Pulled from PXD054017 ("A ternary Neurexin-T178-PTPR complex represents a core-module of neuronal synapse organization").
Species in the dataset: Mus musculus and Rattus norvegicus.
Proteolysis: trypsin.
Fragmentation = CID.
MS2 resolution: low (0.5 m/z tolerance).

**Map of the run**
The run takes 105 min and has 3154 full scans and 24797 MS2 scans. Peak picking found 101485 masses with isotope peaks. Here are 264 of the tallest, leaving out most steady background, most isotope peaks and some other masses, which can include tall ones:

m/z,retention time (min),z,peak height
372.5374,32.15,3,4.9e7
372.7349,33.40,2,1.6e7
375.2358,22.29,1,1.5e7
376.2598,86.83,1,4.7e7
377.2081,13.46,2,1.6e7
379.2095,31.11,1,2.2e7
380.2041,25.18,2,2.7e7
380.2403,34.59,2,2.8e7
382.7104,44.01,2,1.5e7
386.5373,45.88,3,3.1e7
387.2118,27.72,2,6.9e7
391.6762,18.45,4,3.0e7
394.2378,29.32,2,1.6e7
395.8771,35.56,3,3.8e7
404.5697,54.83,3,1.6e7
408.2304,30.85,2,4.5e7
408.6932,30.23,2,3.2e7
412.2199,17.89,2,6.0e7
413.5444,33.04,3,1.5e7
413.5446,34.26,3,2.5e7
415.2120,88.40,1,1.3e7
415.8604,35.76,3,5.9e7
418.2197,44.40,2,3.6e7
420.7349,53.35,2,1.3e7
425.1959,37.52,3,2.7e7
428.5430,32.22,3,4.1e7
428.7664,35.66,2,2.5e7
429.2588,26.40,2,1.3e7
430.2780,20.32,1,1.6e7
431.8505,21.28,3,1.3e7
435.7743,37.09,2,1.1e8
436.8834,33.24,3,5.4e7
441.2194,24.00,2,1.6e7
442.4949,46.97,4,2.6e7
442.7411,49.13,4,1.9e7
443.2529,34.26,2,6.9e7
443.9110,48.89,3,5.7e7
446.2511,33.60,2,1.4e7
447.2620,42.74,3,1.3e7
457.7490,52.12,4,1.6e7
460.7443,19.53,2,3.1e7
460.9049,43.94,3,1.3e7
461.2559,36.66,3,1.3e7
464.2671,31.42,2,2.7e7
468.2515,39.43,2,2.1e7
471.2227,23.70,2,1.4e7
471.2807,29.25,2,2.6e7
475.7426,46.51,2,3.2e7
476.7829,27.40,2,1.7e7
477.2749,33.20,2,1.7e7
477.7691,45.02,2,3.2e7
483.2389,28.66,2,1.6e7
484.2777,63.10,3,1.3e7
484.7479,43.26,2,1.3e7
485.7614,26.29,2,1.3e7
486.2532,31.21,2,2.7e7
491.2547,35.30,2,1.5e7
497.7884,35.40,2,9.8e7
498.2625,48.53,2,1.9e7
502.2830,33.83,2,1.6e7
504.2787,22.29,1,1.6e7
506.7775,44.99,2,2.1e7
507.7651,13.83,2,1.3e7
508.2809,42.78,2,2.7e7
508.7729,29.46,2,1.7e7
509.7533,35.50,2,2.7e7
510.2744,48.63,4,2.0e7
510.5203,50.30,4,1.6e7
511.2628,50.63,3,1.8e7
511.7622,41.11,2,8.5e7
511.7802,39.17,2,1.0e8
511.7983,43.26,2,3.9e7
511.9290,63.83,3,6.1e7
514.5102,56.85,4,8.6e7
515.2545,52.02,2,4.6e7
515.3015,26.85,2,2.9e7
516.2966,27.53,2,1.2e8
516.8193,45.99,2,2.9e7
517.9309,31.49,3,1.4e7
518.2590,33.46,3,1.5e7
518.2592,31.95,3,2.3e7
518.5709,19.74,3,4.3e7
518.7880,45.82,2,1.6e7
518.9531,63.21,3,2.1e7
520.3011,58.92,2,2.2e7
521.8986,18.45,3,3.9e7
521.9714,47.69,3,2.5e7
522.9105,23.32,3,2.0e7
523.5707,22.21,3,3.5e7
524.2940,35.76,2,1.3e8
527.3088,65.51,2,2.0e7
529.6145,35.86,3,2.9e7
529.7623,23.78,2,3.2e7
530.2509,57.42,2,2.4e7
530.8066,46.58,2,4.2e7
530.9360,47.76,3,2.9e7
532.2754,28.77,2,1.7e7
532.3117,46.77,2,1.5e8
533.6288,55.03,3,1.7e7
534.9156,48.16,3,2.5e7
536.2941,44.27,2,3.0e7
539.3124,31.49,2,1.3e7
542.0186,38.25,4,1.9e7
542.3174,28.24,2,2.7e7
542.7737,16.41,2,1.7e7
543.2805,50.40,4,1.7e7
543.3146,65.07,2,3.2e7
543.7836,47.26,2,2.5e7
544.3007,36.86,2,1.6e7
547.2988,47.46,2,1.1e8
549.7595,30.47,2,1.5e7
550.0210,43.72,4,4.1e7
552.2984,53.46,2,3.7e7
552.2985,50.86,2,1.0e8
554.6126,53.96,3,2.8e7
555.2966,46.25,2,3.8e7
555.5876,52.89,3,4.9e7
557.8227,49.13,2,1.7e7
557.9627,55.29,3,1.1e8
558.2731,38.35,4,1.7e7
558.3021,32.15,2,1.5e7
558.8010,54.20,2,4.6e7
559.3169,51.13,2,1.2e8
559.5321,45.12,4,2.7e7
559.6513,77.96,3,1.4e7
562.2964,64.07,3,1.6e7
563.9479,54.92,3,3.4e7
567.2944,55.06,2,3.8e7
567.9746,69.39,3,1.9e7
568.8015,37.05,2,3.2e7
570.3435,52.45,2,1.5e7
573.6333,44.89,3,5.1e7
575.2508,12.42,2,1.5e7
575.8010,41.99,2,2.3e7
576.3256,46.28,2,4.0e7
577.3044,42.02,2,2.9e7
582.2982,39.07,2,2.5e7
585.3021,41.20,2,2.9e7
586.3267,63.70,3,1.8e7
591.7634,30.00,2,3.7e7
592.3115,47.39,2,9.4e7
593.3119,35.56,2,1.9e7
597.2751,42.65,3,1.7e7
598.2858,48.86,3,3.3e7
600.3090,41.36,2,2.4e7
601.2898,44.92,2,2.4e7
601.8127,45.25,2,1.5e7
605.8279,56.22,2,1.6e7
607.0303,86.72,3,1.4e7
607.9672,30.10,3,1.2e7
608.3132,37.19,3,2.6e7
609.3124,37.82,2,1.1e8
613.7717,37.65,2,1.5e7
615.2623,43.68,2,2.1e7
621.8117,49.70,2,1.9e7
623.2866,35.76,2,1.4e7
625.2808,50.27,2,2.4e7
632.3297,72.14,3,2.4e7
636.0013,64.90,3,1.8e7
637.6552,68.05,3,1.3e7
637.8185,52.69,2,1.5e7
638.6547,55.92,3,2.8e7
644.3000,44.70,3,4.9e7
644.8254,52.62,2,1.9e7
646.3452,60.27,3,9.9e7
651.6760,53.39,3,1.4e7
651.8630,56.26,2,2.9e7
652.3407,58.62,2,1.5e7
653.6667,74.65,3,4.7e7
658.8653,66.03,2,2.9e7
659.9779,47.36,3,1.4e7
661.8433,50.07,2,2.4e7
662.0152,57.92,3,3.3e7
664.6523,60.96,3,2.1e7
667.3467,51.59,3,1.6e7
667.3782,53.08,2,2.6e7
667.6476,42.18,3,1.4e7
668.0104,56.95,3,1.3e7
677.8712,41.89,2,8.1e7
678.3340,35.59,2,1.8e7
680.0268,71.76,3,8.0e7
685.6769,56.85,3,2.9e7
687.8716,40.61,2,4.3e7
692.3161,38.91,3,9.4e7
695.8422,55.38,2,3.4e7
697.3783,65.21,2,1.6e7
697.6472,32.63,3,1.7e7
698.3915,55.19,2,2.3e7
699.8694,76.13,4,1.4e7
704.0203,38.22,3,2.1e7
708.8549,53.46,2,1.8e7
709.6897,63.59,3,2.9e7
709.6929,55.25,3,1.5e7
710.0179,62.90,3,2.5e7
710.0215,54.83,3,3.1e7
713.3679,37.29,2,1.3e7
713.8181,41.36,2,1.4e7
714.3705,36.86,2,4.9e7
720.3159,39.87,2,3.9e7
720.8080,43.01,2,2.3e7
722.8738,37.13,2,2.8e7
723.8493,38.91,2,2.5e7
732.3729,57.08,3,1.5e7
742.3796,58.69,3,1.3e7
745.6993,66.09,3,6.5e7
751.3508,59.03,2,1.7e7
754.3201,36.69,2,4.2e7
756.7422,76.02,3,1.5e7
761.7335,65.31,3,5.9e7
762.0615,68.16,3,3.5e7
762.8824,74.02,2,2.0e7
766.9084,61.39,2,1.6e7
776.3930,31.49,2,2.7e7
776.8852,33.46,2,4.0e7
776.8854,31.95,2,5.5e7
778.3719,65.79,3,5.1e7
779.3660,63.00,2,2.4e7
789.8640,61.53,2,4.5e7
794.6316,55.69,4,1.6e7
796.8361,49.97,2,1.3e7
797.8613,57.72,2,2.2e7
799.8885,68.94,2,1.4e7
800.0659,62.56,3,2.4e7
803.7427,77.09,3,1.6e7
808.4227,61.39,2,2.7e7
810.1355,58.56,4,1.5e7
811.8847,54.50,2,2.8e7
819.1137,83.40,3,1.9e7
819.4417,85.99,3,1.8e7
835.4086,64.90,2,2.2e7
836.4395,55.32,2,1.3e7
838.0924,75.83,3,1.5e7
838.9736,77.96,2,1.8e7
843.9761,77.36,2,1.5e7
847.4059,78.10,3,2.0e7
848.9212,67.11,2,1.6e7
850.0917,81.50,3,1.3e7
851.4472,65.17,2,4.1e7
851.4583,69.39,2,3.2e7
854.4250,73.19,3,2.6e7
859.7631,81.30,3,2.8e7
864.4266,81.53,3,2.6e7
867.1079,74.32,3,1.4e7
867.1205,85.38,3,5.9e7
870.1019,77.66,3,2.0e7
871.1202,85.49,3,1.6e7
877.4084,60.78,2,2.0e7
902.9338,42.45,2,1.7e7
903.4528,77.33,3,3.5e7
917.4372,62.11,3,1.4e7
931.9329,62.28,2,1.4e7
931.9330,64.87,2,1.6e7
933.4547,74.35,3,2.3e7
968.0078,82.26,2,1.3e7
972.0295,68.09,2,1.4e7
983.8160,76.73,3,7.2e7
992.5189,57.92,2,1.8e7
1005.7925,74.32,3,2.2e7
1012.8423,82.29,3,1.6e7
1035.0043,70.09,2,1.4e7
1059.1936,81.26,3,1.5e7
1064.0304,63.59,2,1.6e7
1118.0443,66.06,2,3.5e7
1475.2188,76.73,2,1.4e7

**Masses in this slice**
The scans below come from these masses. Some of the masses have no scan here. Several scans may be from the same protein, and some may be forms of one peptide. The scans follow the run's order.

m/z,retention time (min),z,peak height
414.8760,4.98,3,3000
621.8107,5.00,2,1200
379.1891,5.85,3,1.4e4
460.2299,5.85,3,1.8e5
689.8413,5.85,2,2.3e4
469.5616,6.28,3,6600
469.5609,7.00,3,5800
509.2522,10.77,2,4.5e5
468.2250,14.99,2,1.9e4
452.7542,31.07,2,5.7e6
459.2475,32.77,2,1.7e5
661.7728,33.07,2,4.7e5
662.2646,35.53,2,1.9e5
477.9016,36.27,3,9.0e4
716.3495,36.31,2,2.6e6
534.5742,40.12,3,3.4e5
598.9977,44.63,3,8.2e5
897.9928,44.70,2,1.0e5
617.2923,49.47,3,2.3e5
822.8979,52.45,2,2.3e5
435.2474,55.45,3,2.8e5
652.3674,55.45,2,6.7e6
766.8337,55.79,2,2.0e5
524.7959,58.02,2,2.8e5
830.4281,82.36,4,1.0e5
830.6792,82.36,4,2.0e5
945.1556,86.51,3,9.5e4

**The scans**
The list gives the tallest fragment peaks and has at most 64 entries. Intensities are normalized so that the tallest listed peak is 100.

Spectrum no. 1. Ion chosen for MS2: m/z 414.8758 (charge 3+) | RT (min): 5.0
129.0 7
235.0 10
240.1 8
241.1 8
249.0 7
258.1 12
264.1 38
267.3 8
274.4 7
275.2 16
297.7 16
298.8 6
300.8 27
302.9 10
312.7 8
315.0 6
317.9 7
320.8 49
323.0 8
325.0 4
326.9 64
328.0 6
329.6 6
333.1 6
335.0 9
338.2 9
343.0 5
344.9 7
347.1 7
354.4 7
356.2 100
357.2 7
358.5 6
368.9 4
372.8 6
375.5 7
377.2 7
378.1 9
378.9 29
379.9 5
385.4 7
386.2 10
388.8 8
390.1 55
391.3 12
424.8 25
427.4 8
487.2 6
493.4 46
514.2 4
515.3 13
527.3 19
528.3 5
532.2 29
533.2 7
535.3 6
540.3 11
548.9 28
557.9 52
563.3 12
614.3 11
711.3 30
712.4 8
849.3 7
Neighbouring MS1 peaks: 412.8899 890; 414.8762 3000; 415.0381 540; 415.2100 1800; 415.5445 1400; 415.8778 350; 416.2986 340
Explained peaks:
333.1 y3
390.1 y4
527.3 y5
264.1 y5(2+)
614.3 y6
711.3 y7
356.2 y7(2+)
424.8 y8(2+)
493.4 y9(2+)
557.9 y10(2+)
258.1 b2
532.2 b4
427.4 b7(2+)
548.9 y10-18(2+)
240.1 b2-18
241.1 b2-17
377.2 b3-18
378.1 b3-17
514.2 b4-18
515.3 b4-17
528.3 y5 13C
533.2 b4 13C
712.4 y7 13C
Rank 1: KEHHPSHGASR
Confidence: firm, 99%
Source protein: Reticulon-4 receptor-like 1 (Rtn4rl1, Q8K0S5)

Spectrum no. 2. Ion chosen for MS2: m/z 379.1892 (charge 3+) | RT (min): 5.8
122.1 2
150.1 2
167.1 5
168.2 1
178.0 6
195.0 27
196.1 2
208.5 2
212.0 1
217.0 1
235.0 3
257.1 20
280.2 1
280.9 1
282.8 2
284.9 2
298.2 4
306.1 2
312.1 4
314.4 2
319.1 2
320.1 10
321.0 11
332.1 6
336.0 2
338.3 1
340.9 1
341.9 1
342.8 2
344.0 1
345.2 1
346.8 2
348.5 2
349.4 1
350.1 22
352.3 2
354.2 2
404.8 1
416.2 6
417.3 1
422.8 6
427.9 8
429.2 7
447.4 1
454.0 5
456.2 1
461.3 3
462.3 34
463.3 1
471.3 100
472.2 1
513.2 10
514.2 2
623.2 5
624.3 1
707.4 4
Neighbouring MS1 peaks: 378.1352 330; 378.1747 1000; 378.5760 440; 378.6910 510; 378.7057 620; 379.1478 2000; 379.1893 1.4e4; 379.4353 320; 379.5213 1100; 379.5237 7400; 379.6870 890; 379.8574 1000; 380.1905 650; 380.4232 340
Explained peaks:
416.2 y4
513.2 y5
257.1 y5(2+)
707.4 y7
354.2 y7(2+)
422.8 y8(2+)
471.3 y9(2+)
195.0 b2
429.2 b4
623.2 b6
312.1 b6(2+)
321.0 b10(3+)
462.3 y9-18(2+)
167.1 a2
417.3 y4 13C
514.2 y5 13C
624.3 b6 13C
Rank 1: GHPHGHPPGSR
Confidence: firm, 99%
Source protein: Reticulon-4 receptor-like 1 (Rtn4rl1, Q8K0S5)

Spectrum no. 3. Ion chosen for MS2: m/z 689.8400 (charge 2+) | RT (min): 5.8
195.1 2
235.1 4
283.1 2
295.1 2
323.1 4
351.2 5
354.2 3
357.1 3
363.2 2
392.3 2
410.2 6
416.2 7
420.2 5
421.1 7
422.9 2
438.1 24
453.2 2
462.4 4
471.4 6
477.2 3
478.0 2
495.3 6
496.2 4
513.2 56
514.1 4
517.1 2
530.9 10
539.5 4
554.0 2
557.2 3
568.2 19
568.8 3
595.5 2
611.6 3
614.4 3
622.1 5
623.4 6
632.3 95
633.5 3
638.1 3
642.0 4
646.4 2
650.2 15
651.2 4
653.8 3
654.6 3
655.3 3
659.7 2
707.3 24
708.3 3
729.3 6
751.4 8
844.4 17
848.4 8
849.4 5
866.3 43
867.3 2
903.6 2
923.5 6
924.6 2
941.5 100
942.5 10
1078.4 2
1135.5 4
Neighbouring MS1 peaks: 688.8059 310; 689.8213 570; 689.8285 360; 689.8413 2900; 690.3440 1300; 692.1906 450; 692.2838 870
Relative to scan 2, the neutral mass is about 243.12 Da heavier. Recurring here: that scan's y4, y5, y7 and y7(2+). Shifted by that mass: that scan's b2 to 438.1 (b4 here), b6 to 866.3 (b8 here).
Explained peaks:
416.2 y4
513.2 y5
650.2 y6
707.3 y7
354.2 y7(2+)
844.4 y8
941.5 y9
1078.4 y10
1135.5 y11
568.2 y11(2+)
632.3 y12(2+)
438.1 b4
729.3 b7
866.3 b8
283.1 b3-18
420.2 b4-18
421.1 b4-17
655.3 b6-17
848.4 b8-18
410.2 a4
530.9 b10(2+) or y10-18(2+)
514.1 y5 13C
651.2 y6 13C
708.3 y7 13C
867.3 b8 13C
942.5 y9 13C
Rank 1: DKGHPHGHPPGSR
Confidence: firm, 99%
Source protein: Reticulon-4 receptor-like 1 (Rtn4rl1, Q8K0S5)

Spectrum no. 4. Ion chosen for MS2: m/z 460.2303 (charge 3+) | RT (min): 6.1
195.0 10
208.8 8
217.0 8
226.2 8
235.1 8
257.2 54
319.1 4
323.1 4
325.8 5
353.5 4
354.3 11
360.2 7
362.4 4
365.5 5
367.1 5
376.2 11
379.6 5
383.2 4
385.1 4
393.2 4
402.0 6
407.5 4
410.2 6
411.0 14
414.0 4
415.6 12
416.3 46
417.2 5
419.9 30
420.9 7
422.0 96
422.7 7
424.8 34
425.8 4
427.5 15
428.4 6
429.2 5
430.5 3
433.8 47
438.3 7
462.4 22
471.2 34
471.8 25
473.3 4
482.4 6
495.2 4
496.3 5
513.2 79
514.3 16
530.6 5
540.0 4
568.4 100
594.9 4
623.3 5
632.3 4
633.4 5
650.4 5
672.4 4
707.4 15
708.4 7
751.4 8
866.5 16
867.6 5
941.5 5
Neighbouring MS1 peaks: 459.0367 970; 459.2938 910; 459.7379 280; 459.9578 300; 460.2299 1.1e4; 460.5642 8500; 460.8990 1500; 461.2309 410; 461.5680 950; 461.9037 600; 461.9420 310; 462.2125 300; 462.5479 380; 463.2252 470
The same neutral mass as scan 3, in a different charge state and at about the same time. Shared peaks include that scan's b4, b8, y4, y5, y6, y7, y9 and y11(2+).
Explained peaks:
319.1 y3
416.3 y4
513.2 y5
257.2 y5(2+)
650.4 y6
325.8 y6(2+)
707.4 y7
941.5 y9
471.2 y9(2+)
540.0 y10(2+)
568.4 y11(2+)
422.0 y12(3+)
438.3 b4
672.4 b6
866.5 b8
433.8 b8(2+)
482.4 b9(2+)
462.4 y9-18(2+)
226.2 b2-18
424.8 b8-18(2+)
354.3 y7(2+) or b10(3+)
417.2 y4 13C
514.3 y5 13C
708.4 y7 13C
867.6 b8 13C
Rank 1: DKGHPHGHPPGSR
Confidence: firm, 99%
Source protein: Reticulon-4 receptor-like 1 (Rtn4rl1, Q8K0S5)

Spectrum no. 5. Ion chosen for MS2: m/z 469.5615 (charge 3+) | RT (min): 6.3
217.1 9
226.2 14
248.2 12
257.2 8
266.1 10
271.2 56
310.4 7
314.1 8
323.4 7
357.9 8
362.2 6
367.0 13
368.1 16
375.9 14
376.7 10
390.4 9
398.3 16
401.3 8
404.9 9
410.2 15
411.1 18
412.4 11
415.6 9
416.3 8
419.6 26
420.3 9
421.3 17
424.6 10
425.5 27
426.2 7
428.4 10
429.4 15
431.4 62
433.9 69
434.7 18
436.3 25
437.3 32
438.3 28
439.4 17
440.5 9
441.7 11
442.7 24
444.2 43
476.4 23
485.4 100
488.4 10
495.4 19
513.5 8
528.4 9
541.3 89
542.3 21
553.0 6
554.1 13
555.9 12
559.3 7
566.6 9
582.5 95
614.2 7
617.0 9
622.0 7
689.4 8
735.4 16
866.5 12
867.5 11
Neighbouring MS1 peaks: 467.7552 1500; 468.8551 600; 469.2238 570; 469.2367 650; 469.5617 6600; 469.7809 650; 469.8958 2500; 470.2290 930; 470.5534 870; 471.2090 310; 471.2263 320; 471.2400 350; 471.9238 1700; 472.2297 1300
Against scan 4, the neutral mass is about 27.99 Da heavier. Recurring here: that scan's b8 and b8(2+). Moved by the same mass, divided by the ion's charge: scan 4's y4 to 444.2, y5 to 541.3, y5(2+) to 271.2, y7 to 735.4, y9(2+) to 485.4.
Explained peaks:
444.2 y4
541.3 y5
271.2 y5(2+)
735.4 y7
485.4 y9(2+)
554.1 y10(2+)
582.5 y11(2+)
431.4 y12(3+)
866.5 b8
433.9 b8(2+)
559.3 b11(2+)
617.0 b12(2+)
226.2 b2-18
542.3 y5 13C
Rank 1: DKGHPHGHPPGS[+27.9949]R
Confidence: good, 85%
Source protein: Reticulon-4 receptor-like 1 (Rtn4rl1, Q8K0S5)

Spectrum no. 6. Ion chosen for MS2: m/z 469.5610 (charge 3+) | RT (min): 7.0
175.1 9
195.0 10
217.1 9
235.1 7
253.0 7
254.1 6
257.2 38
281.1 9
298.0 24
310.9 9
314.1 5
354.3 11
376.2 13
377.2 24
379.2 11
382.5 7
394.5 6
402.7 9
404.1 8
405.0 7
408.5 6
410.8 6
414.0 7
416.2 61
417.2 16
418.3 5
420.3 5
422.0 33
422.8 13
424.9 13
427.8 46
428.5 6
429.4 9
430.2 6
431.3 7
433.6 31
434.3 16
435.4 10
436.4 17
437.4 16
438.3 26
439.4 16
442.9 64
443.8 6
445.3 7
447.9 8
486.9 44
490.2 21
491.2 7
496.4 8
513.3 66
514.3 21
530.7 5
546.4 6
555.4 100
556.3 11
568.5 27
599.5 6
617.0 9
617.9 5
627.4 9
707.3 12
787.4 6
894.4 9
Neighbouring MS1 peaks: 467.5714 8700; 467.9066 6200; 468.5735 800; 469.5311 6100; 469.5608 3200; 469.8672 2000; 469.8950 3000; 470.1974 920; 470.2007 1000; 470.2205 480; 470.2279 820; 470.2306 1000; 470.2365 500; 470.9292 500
Against scan 4, the neutral mass is about 27.99 Da heavier. The peaks in common include scan 4's y4, y5, y5(2+), y7, y11(2+) and y12(3+). Moved by the same mass, divided by the ion's charge: that scan's b8 to 894.4, b8(2+) to 447.9.
Explained peaks:
175.1 y1
416.2 y4
513.3 y5
257.2 y5(2+)
707.3 y7
354.3 y7(2+)
568.5 y11(2+)
422.0 y12(3+)
894.4 b8
447.9 b8(2+)
617.0 b12(2+)
379.2 b7(2+) or y11(3+)
417.2 y4 13C
514.3 y5 13C
Rank 1: [+27.9949]-DKGHPHGHPPGSR
Confidence: tentative, 55%
Could also be: DK[+27.9949]GHPHGHPPGSR (speculative, 20%)
Source protein: Reticulon-4 receptor-like 1 (Rtn4rl1, Q8K0S5), if the peptide is right

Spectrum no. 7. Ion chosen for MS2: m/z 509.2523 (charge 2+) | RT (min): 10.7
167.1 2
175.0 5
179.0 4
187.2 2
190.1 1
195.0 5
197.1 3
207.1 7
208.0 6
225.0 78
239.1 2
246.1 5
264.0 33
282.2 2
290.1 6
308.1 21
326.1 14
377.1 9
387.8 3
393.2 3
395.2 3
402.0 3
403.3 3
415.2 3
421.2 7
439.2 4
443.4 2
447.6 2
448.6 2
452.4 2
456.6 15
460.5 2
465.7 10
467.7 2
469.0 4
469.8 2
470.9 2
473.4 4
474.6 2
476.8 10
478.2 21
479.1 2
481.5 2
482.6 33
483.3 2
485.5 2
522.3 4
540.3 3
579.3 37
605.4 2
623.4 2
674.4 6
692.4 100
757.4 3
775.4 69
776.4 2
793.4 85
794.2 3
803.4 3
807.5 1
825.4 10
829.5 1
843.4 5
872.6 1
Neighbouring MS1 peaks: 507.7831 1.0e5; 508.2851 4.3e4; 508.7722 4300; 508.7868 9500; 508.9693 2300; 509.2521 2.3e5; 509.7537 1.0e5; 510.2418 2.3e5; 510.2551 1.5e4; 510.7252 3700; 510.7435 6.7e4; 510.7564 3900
Explained peaks:
175.0 y1
290.1 y2
377.1 y3
478.2 y4
579.3 y5
692.4 y6
793.4 y7
465.7 y8(2+)
225.0 b2
326.1 b3
439.2 b4
540.3 b5
843.4 b8
674.4 y6-18
456.6 y8-18(2+)
207.1 b2-18
308.1 b3-18
421.2 b4-18
522.3 b5-18
825.4 b8-18
197.1 a2
479.1 y4 13C
794.2 y7 13C
Rank 1: SHTLTTSDR
Confidence: firm, 99%
Source protein: Reticulon-4 receptor-like 1 (Rtn4rl1, Q8K0S5)

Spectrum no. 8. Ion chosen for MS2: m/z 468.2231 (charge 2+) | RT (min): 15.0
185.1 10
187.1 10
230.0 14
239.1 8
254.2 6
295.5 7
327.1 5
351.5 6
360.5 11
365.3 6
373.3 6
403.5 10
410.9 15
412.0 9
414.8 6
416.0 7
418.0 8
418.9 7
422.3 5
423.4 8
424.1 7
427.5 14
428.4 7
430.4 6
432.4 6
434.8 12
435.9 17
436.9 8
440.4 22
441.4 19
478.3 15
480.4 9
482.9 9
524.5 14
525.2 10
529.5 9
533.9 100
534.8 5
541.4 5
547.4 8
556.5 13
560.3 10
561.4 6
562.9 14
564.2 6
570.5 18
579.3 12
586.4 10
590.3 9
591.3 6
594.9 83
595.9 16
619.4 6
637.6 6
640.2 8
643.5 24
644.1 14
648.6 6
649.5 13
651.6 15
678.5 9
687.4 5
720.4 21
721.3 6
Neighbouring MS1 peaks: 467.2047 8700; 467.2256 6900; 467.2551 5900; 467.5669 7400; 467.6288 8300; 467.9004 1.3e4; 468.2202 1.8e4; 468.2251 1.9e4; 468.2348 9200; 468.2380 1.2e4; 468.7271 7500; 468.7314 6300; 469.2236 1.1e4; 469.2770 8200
Explained peaks: nothing assigned
Rank 1: unidentified

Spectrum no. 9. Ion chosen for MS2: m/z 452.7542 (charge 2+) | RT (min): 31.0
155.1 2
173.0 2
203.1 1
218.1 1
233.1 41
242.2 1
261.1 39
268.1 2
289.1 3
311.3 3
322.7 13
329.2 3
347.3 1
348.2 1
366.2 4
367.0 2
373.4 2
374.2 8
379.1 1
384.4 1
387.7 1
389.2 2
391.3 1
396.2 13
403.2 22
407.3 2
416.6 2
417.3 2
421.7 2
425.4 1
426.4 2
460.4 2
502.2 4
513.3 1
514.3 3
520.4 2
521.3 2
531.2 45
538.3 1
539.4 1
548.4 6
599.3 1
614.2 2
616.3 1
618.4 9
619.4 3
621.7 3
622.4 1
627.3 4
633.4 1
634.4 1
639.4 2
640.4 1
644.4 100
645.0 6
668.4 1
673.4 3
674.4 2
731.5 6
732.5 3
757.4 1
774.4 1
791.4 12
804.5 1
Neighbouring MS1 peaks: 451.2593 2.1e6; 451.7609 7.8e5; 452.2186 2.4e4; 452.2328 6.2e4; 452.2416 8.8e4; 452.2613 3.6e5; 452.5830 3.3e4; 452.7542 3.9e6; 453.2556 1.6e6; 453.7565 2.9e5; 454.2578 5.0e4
Explained peaks:
289.1 y2
403.2 y3
531.2 y4
644.4 y5
322.7 y5(2+)
791.4 y6
396.2 y6(2+)
261.1 b2
374.2 b3
502.2 b4
514.3 y4-17
627.3 y5-17
233.1 a2
Rank 1: IFLQNNR
Confidence: firm, 99%
Source protein: Reticulon-4 receptor-like 1 (Rtn4rl1, Q8K0S5)

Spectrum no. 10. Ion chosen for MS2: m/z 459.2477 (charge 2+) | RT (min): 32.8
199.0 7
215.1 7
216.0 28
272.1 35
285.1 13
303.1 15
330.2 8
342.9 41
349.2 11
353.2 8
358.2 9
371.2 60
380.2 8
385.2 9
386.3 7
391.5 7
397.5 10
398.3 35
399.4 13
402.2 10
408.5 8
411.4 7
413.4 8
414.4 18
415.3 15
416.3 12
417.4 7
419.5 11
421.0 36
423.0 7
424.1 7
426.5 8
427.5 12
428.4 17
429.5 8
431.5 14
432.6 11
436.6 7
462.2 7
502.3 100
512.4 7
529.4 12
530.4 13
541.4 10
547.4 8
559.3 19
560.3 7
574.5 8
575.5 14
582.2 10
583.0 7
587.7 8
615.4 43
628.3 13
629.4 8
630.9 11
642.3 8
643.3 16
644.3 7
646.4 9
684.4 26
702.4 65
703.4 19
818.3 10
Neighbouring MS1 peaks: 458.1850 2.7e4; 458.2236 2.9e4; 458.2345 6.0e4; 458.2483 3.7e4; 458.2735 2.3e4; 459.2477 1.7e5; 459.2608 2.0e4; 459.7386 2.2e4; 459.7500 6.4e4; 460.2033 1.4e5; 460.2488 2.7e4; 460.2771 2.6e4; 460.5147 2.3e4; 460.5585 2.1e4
Explained peaks:
272.1 y2
371.2 y3
502.3 y4
615.4 y5
702.4 y6
216.0 b2
303.1 b3
547.4 b5
646.4 b6
353.2 y3-18
684.4 y6-18
342.9 y6-18(2+)
199.0 b2-17
285.1 b3-18
398.3 b4-18
628.3 b6-18
399.4 b4-18 13C
703.4 y6 13C
Rank 1: TNSLMVPR
Confidence: firm, 99%
Source protein: Voltage-dependent R-type calcium channel subunit alpha-1E (Cacna1e, Q61290)

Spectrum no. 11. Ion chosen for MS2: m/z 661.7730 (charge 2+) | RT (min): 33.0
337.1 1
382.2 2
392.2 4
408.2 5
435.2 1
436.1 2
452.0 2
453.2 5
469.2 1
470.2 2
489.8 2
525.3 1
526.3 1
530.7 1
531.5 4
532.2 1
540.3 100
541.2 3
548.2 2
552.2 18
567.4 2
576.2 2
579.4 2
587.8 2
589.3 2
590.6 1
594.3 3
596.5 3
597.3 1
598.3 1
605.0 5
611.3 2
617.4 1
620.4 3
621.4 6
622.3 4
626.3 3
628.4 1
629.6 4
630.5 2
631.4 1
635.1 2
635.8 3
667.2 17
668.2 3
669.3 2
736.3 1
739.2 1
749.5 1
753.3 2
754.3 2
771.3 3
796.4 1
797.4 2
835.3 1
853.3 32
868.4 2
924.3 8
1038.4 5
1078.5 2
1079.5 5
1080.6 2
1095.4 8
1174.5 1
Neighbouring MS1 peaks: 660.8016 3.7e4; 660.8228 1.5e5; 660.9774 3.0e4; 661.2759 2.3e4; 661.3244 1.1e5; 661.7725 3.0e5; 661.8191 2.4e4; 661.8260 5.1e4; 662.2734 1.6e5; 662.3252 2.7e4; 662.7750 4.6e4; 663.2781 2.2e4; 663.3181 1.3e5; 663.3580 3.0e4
Explained peaks:
392.2 y3
552.2 y4
667.2 y5
853.3 y6
924.3 y7
1038.4 y8
1095.4 y9
470.2 b5
771.3 b7
453.2 b5-17
668.2 y5 13C
Rank 1: LNGNAWDC[+57.0215]GC[+57.0215]R
Confidence: firm, 99%
Source protein: Reticulon-4 receptor-like 1 (Rtn4rl1, Q8K0S5)

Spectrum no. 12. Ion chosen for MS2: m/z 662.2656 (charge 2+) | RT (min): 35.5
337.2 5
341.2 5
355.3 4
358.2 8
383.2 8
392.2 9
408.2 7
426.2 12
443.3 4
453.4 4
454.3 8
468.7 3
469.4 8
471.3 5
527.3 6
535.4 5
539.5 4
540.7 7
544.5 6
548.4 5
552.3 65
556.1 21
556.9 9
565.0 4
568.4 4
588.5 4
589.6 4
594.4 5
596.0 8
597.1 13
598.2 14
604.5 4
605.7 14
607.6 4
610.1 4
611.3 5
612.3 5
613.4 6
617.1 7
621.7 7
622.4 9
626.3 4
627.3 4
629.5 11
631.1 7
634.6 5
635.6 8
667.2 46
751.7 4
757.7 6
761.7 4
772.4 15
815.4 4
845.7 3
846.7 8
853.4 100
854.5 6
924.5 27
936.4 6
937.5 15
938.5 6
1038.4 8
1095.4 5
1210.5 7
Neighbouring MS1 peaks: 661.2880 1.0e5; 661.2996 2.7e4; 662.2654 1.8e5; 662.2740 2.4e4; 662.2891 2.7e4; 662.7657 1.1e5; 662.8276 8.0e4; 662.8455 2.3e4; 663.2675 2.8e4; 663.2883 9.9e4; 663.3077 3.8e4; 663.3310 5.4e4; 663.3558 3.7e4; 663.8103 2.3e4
Relative to scan 11, the neutral mass is about 0.99 Da heavier. Shared peaks include scan 11's y3, y4, y5, y6, y7, y8 and y9.
Explained peaks:
392.2 y3
552.3 y4
667.2 y5
853.4 y6
924.5 y7
1038.4 y8
1095.4 y9
1210.5 y10
605.7 y10(2+)
471.3 b5
772.4 b7
383.2 b4-17
454.3 b5-17
443.3 a5
854.5 y6 13C
Rank 1: LN[+0.9840]GNAWDC[+57.0215]GC[+57.0215]R
Confidence: firm, 99%
Source protein: Reticulon-4 receptor-like 1 (Rtn4rl1, Q8K0S5)

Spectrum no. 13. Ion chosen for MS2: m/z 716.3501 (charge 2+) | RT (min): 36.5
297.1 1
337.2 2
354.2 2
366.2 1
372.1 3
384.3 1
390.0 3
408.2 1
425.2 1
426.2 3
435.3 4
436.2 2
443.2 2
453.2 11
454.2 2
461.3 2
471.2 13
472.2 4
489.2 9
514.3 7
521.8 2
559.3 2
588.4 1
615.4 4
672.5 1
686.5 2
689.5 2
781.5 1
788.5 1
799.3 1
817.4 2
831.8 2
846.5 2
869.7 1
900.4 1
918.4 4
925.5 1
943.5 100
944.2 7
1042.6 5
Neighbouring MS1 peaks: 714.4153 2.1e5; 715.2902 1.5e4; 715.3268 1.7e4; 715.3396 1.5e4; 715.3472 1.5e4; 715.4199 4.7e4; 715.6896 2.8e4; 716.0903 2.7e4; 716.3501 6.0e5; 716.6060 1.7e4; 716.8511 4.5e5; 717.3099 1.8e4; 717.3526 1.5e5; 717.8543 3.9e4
Explained peaks:
514.3 y4
615.4 y5
943.5 y8
1042.6 y9
521.8 y9(2+)
489.2 b6
817.4 b9
918.4 b10
372.1 b5-18
471.2 b6-18
Rank 1: GSSSAVPC[+57.0215]ATPELR
Confidence: good, 90%
Source protein: Reticulon-4 receptor-like 1 (Rtn4rl1, Q8K0S5)

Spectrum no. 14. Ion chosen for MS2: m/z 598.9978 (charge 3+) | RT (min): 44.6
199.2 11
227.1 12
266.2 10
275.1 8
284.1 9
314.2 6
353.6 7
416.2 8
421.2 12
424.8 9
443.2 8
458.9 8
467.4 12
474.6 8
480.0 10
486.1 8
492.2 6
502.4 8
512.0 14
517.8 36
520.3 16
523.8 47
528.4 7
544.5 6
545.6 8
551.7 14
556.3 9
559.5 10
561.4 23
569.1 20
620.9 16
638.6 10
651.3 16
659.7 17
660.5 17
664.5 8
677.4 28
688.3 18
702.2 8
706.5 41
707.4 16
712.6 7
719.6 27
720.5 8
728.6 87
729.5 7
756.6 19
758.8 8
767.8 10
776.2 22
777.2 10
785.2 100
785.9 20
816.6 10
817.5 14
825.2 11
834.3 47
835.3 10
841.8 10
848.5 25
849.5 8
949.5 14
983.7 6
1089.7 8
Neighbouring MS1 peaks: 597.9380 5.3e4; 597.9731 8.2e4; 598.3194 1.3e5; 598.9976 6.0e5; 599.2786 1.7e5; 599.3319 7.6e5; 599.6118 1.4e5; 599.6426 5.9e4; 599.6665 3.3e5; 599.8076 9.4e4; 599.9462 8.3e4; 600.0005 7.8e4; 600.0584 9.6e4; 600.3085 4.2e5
Explained peaks:
284.1 y2
421.2 y3
520.3 y4
706.5 y5
834.3 y6
474.6 y7(2+)
728.6 y11(2+)
486.1 y11(3+)
785.2 y12(2+)
523.8 y12(3+)
841.8 y13(2+)
561.4 y13(3+)
227.1 b2
848.5 b7
424.8 b7(2+)
1089.7 b9
545.6 b9(2+)
638.6 b10(2+)
756.6 b12(2+)
825.2 b13(2+)
266.2 y2-18
502.4 y4-18
817.5 y6-17
199.2 a2
688.3 y5-18 or b11(2+)
707.4 y5 13C
835.3 y6 13C
849.5 b7 13C
Rank 1: LLLHENQLQWVHHK
Confidence: firm, 99%
Source protein: Reticulon-4 receptor-like 1 (Rtn4rl1, Q8K0S5)

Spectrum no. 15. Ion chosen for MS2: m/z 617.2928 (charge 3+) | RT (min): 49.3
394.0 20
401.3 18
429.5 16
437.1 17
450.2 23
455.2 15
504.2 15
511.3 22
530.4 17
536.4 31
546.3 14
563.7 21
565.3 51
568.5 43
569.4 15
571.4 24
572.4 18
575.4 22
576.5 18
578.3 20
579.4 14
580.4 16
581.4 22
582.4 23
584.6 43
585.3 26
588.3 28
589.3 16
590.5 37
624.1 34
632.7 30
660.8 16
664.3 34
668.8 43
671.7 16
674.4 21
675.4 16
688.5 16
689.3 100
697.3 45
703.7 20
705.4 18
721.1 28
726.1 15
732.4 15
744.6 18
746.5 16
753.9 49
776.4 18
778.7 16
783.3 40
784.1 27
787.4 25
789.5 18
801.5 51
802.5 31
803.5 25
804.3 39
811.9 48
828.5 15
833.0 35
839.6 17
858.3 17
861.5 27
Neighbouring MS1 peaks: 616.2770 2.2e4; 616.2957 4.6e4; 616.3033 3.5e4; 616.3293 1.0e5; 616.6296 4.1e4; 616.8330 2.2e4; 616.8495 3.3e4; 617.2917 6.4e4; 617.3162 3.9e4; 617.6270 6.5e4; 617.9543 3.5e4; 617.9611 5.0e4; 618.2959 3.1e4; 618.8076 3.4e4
Explained peaks:
575.4 y4
787.4 y6
858.3 y7
511.3 y8(2+)
632.7 y10(2+)
689.3 y11(2+)
753.9 y12(2+)
804.3 y13(2+)
455.2 b4-18
Rank 1: ELTELQDYAPDYQHK
Confidence: firm, 99%
Source protein: Reticulon-4 receptor-like 1 (Rtn4rl1, Q8K0S5)

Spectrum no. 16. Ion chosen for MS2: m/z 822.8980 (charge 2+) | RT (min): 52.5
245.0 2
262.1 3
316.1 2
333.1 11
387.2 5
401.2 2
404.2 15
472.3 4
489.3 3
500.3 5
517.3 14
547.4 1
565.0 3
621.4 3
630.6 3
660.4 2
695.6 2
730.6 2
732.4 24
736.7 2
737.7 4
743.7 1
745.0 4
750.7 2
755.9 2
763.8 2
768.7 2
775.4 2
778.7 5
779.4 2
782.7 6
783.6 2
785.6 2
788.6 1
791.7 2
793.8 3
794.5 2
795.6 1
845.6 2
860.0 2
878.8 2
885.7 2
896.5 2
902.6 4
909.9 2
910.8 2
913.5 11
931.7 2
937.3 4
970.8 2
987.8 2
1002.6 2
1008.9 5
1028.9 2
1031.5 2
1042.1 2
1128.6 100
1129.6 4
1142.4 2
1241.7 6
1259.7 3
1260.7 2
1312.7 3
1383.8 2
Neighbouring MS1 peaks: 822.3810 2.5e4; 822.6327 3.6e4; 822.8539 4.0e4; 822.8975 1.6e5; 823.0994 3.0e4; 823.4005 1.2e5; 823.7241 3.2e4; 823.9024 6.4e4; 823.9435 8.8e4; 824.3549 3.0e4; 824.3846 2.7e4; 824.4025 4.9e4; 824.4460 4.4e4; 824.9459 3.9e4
Explained peaks:
732.4 y6
902.6 y8
1128.6 y10
565.0 y10(2+)
1241.7 y11
621.4 y11(2+)
1312.7 y12
262.1 b2
333.1 b3
404.2 b4
517.3 b5
913.5 b9
245.0 b2-17
316.1 b3-17
387.2 b4-17
500.3 b5-17
896.5 b9-17
1129.6 y10 13C
Rank 1: NFAAIPEGIPEDSER
Confidence: firm, 99%
Source protein: Reticulon-4 receptor-like 1 (Rtn4rl1, Q8K0S5)

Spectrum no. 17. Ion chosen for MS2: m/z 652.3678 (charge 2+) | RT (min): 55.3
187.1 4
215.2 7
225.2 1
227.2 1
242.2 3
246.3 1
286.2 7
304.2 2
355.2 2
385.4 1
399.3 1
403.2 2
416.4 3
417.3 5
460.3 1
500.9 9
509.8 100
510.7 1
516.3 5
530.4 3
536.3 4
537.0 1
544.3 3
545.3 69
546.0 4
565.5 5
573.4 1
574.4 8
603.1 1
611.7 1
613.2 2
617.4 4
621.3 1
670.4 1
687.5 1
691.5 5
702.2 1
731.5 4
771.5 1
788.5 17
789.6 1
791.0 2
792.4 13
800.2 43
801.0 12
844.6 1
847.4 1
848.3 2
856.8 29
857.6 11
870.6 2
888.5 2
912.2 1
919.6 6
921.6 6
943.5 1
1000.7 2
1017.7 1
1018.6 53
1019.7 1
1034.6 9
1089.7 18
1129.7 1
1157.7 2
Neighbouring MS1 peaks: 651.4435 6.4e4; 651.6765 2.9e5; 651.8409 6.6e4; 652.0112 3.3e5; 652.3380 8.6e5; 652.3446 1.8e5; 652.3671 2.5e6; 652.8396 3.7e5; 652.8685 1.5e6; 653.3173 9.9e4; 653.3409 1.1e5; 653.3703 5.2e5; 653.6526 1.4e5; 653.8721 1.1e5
Explained peaks:
416.4 y4
544.3 y5
691.5 y6
792.4 y7
921.6 y8
1018.6 y9
509.8 y9(2+)
1089.7 y10
545.3 y10(2+)
215.2 b2
286.2 b3
888.5 b8
1157.7 b11
1000.7 y9-18
500.9 y9-18(2+)
536.3 y10-18(2+)
187.1 a2
355.2 a4
1019.7 y9 13C
Rank 1: TLAPETFQGLVK
Confidence: firm, 99%
Source protein: Reticulon-4 receptor-like 1 (Rtn4rl1, Q8K0S5)

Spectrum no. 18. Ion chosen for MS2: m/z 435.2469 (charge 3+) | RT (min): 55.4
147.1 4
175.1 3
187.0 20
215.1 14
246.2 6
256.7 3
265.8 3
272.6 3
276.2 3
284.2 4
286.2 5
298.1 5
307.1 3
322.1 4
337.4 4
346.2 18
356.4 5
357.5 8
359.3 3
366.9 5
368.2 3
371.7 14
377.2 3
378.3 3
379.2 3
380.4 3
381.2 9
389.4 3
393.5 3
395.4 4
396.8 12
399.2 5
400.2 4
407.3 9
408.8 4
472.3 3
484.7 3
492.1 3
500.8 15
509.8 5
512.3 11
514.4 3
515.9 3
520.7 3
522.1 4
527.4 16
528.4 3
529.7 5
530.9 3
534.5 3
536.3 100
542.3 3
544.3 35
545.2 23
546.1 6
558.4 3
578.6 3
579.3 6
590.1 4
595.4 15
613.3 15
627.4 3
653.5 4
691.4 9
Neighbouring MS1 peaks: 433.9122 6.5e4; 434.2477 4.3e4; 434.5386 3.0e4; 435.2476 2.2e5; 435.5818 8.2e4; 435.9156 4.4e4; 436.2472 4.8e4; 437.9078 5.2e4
Same neutral mass as scan 17, at another charge and at about the same time. Shared peaks include that scan's b2, b3, y5, y6 and y9(2+).
Explained peaks:
147.1 y1
246.2 y2
359.3 y3
544.3 y5
691.4 y6
346.2 y6(2+)
396.8 y7(2+)
509.8 y9(2+)
215.1 b2
286.2 b3
512.3 b5
613.3 b6
500.8 y9-18(2+)
536.3 y10-18(2+)
595.4 b6-18
371.7 b7-18(2+)
187.0 a2
Rank 1: TLAPETFQGLVK
Confidence: firm, 99%
Source protein: Reticulon-4 receptor-like 1 (Rtn4rl1, Q8K0S5)

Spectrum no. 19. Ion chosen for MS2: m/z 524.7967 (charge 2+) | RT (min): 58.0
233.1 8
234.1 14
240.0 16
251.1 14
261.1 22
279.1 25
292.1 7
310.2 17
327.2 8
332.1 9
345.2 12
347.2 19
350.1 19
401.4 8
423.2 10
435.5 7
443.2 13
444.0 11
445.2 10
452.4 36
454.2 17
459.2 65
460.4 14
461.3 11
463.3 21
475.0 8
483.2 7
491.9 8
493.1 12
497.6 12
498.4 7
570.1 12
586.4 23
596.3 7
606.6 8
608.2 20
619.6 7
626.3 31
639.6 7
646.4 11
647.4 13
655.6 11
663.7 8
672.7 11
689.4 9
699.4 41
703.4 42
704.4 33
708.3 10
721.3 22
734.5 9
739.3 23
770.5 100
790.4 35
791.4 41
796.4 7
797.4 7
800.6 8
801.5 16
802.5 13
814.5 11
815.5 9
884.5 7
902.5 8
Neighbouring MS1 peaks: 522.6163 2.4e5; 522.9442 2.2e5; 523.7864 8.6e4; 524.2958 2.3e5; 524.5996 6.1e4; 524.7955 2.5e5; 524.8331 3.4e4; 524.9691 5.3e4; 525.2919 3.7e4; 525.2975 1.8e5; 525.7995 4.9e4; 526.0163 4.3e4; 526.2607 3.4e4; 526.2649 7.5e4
Explained peaks:
310.2 y2
423.2 y3
586.4 y4
699.4 y5
770.5 y6
454.2 y7(2+)
279.1 b2
350.1 b3
463.3 b4
626.3 b5
902.5 b7
292.1 y2-18
261.1 b2-18
332.1 b3-18
445.2 b4-18
608.2 b5-18
721.3 b6-18
884.5 b7-18
251.1 a2
Rank 1: [+27.9949]-LHALYLYK
Confidence: good, 85%
Source protein: Reticulon-4 receptor-like 1 (Rtn4rl1, Q8K0S5)

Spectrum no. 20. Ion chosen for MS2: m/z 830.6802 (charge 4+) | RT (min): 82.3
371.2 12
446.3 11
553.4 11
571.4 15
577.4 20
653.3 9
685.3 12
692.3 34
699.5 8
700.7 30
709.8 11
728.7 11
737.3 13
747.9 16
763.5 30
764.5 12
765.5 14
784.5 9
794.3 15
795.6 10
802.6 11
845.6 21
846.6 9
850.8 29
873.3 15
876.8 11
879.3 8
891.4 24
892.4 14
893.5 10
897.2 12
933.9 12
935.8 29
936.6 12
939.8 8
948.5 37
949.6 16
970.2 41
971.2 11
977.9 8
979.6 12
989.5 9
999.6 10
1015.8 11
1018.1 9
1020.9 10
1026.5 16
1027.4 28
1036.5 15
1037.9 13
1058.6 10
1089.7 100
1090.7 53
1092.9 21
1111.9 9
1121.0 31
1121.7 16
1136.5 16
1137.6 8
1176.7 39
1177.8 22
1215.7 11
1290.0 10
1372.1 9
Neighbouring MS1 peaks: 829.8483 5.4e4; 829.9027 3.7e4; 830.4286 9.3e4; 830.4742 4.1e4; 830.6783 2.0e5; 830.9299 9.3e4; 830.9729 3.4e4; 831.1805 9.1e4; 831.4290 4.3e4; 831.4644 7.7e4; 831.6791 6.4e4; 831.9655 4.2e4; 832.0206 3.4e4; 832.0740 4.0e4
Explained peaks:
446.3 y4
577.4 y5
692.3 y6
763.5 y7
891.4 y9
948.5 y10
1136.5 y12
939.8 y28(3+)
699.5 b6
765.5 b13(2+)
850.8 b15(2+)
879.3 b16(2+)
935.8 b17(2+)
1121.0 b21(2+)
1372.1 b27(2+)
970.2 b18-18(2+)
764.5 y7 13C
892.4 y9 13C
949.6 y10 13C
1137.6 y12 13C
Rank 1: LELFPVELEKDSEGLGISIIGMGAGADMGLEK isolated at M+1
Confidence: firm, 99%
Source protein: Neurabin-2 (Ppp1r9b, Q6R891)

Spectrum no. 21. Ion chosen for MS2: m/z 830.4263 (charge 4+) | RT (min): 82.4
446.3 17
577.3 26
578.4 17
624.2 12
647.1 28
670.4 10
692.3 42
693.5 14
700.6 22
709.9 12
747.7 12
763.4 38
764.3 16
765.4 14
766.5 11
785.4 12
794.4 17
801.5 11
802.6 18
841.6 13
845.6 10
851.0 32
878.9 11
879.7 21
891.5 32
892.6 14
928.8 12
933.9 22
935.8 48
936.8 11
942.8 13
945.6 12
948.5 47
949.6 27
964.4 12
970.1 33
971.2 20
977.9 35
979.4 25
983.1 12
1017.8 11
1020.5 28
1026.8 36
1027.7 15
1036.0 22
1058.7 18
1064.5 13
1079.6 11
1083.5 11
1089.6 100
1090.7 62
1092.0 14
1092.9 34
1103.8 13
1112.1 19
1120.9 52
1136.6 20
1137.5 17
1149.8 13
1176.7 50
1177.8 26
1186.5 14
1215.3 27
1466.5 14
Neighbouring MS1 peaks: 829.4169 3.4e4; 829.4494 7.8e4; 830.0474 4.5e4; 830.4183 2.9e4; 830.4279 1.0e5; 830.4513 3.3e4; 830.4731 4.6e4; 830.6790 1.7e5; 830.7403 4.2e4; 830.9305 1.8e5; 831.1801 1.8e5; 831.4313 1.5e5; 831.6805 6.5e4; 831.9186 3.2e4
Explained peaks:
446.3 y4
577.3 y5
692.3 y6
763.4 y7
891.5 y9
948.5 y10
1079.6 y11
1136.6 y12
878.9 b16(2+)
935.8 b17(2+)
1092.0 b20(2+)
1120.9 b21(2+)
1186.5 b22(2+)
801.5 y17-18(2+)
970.1 b18-18(2+)
693.5 y6 13C
764.3 y7 13C
892.6 y9 13C
949.6 y10 13C
1137.5 y12 13C
Rank 1: LELFPVELEKDSEGLGISIIGMGAGADMGLEK
Confidence: good, 90%
Source protein: Neurabin-2 (Ppp1r9b, Q6R891)

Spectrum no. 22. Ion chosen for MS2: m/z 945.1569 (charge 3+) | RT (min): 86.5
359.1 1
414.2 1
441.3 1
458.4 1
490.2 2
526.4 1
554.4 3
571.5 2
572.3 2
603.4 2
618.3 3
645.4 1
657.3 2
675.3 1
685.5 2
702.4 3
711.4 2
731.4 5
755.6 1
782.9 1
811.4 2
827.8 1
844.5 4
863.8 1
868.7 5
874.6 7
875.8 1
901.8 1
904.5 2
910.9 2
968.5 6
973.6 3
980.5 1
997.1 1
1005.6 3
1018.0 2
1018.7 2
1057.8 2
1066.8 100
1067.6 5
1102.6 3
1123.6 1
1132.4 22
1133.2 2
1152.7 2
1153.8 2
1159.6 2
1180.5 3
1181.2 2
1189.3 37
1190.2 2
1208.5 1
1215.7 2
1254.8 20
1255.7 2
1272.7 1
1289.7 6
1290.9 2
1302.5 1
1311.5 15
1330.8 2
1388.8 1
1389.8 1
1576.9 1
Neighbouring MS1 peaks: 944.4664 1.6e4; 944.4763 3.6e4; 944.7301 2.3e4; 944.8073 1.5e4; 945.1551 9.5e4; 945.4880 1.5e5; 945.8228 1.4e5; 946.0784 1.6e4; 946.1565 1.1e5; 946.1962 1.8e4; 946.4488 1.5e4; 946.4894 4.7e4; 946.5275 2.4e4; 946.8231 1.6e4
Explained peaks:
1005.6 y9
1152.7 y10
1289.7 y11
811.4 y14(2+)
968.5 y17(2+)
1018.0 y18(2+)
1066.8 y19(2+)
1132.4 y20(2+)
1189.3 y21(2+)
1254.8 y22(2+)
1311.5 y23(2+)
874.6 y23(3+)
702.4 b6
554.4 b5-17
685.5 b6-17
1153.8 y10 13C
1290.9 y11 13C
Rank 1: LVLMNMPVAEDMTVHFTSTLMALIR
Confidence: firm, 99%
Source protein: Voltage-dependent R-type calcium channel subunit alpha-1E (Cacna1e, Q61290)

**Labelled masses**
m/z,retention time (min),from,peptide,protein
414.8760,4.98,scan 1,KEHHPSHGASR,Rtn4rl1
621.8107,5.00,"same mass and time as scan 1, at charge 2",KEHHPSHGASR,Rtn4rl1
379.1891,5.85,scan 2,GHPHGHPPGSR,Rtn4rl1
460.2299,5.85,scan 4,DKGHPHGHPPGSR,Rtn4rl1
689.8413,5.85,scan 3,DKGHPHGHPPGSR,Rtn4rl1
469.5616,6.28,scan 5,DKGHPHGHPPGS[+27.9949]R,Rtn4rl1
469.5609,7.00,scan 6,[+27.9949]-DKGHPHGHPPGSR (uncertain),"Rtn4rl1, if the peptide is right"
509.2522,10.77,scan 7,SHTLTTSDR,Rtn4rl1
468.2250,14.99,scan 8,unassigned,-
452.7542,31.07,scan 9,IFLQNNR,Rtn4rl1
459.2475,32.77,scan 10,TNSLMVPR,Cacna1e
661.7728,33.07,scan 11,LNGNAWDC[+57.0215]GC[+57.0215]R,Rtn4rl1
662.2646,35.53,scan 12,LN[+0.9840]GNAWDC[+57.0215]GC[+57.0215]R,Rtn4rl1
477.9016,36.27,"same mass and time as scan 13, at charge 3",GSSSAVPC[+57.0215]ATPELR,Rtn4rl1
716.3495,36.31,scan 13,GSSSAVPC[+57.0215]ATPELR,Rtn4rl1
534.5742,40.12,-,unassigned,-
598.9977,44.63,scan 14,LLLHENQLQWVHHK,Rtn4rl1
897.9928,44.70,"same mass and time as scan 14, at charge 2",LLLHENQLQWVHHK,Rtn4rl1
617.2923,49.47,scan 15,ELTELQDYAPDYQHK,Rtn4rl1
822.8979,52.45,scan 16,NFAAIPEGIPEDSER,Rtn4rl1
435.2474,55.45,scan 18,TLAPETFQGLVK,Rtn4rl1
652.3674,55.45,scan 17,TLAPETFQGLVK,Rtn4rl1
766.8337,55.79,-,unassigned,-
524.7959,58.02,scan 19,[+27.9949]-LHALYLYK,Rtn4rl1
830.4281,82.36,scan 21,LELFPVELEKDSEGLGISIIGMGAGADMGLEK,Ppp1r9b
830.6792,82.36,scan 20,LELFPVELEKDSEGLGISIIGMGAGADMGLEK isolated at M+1,Ppp1r9b
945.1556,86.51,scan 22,LVLMNMPVAEDMTVHFTSTLMALIR,Cacna1e

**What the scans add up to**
- Scans 1, 2, 3, 4, 5, 7, 9, 11, 12, 13, 14, 15, 16, 17, 18 and 19: 12 peptides of Reticulon-4 receptor-like 1 (Rtn4rl1, Q8K0S5). These scans cover residues 44-65, 115-134, 202-215, 252-262, 275-288, 315-323, 327-350 and 377-391 of its 445 residues. Scan 6 may belong here too.
- Scans 10 and 22: 2 peptides of Voltage-dependent R-type calcium channel subunit alpha-1E (Cacna1e, Q61290). These scans cover residues 986-993 and 1793-1817 of its 2272 residues.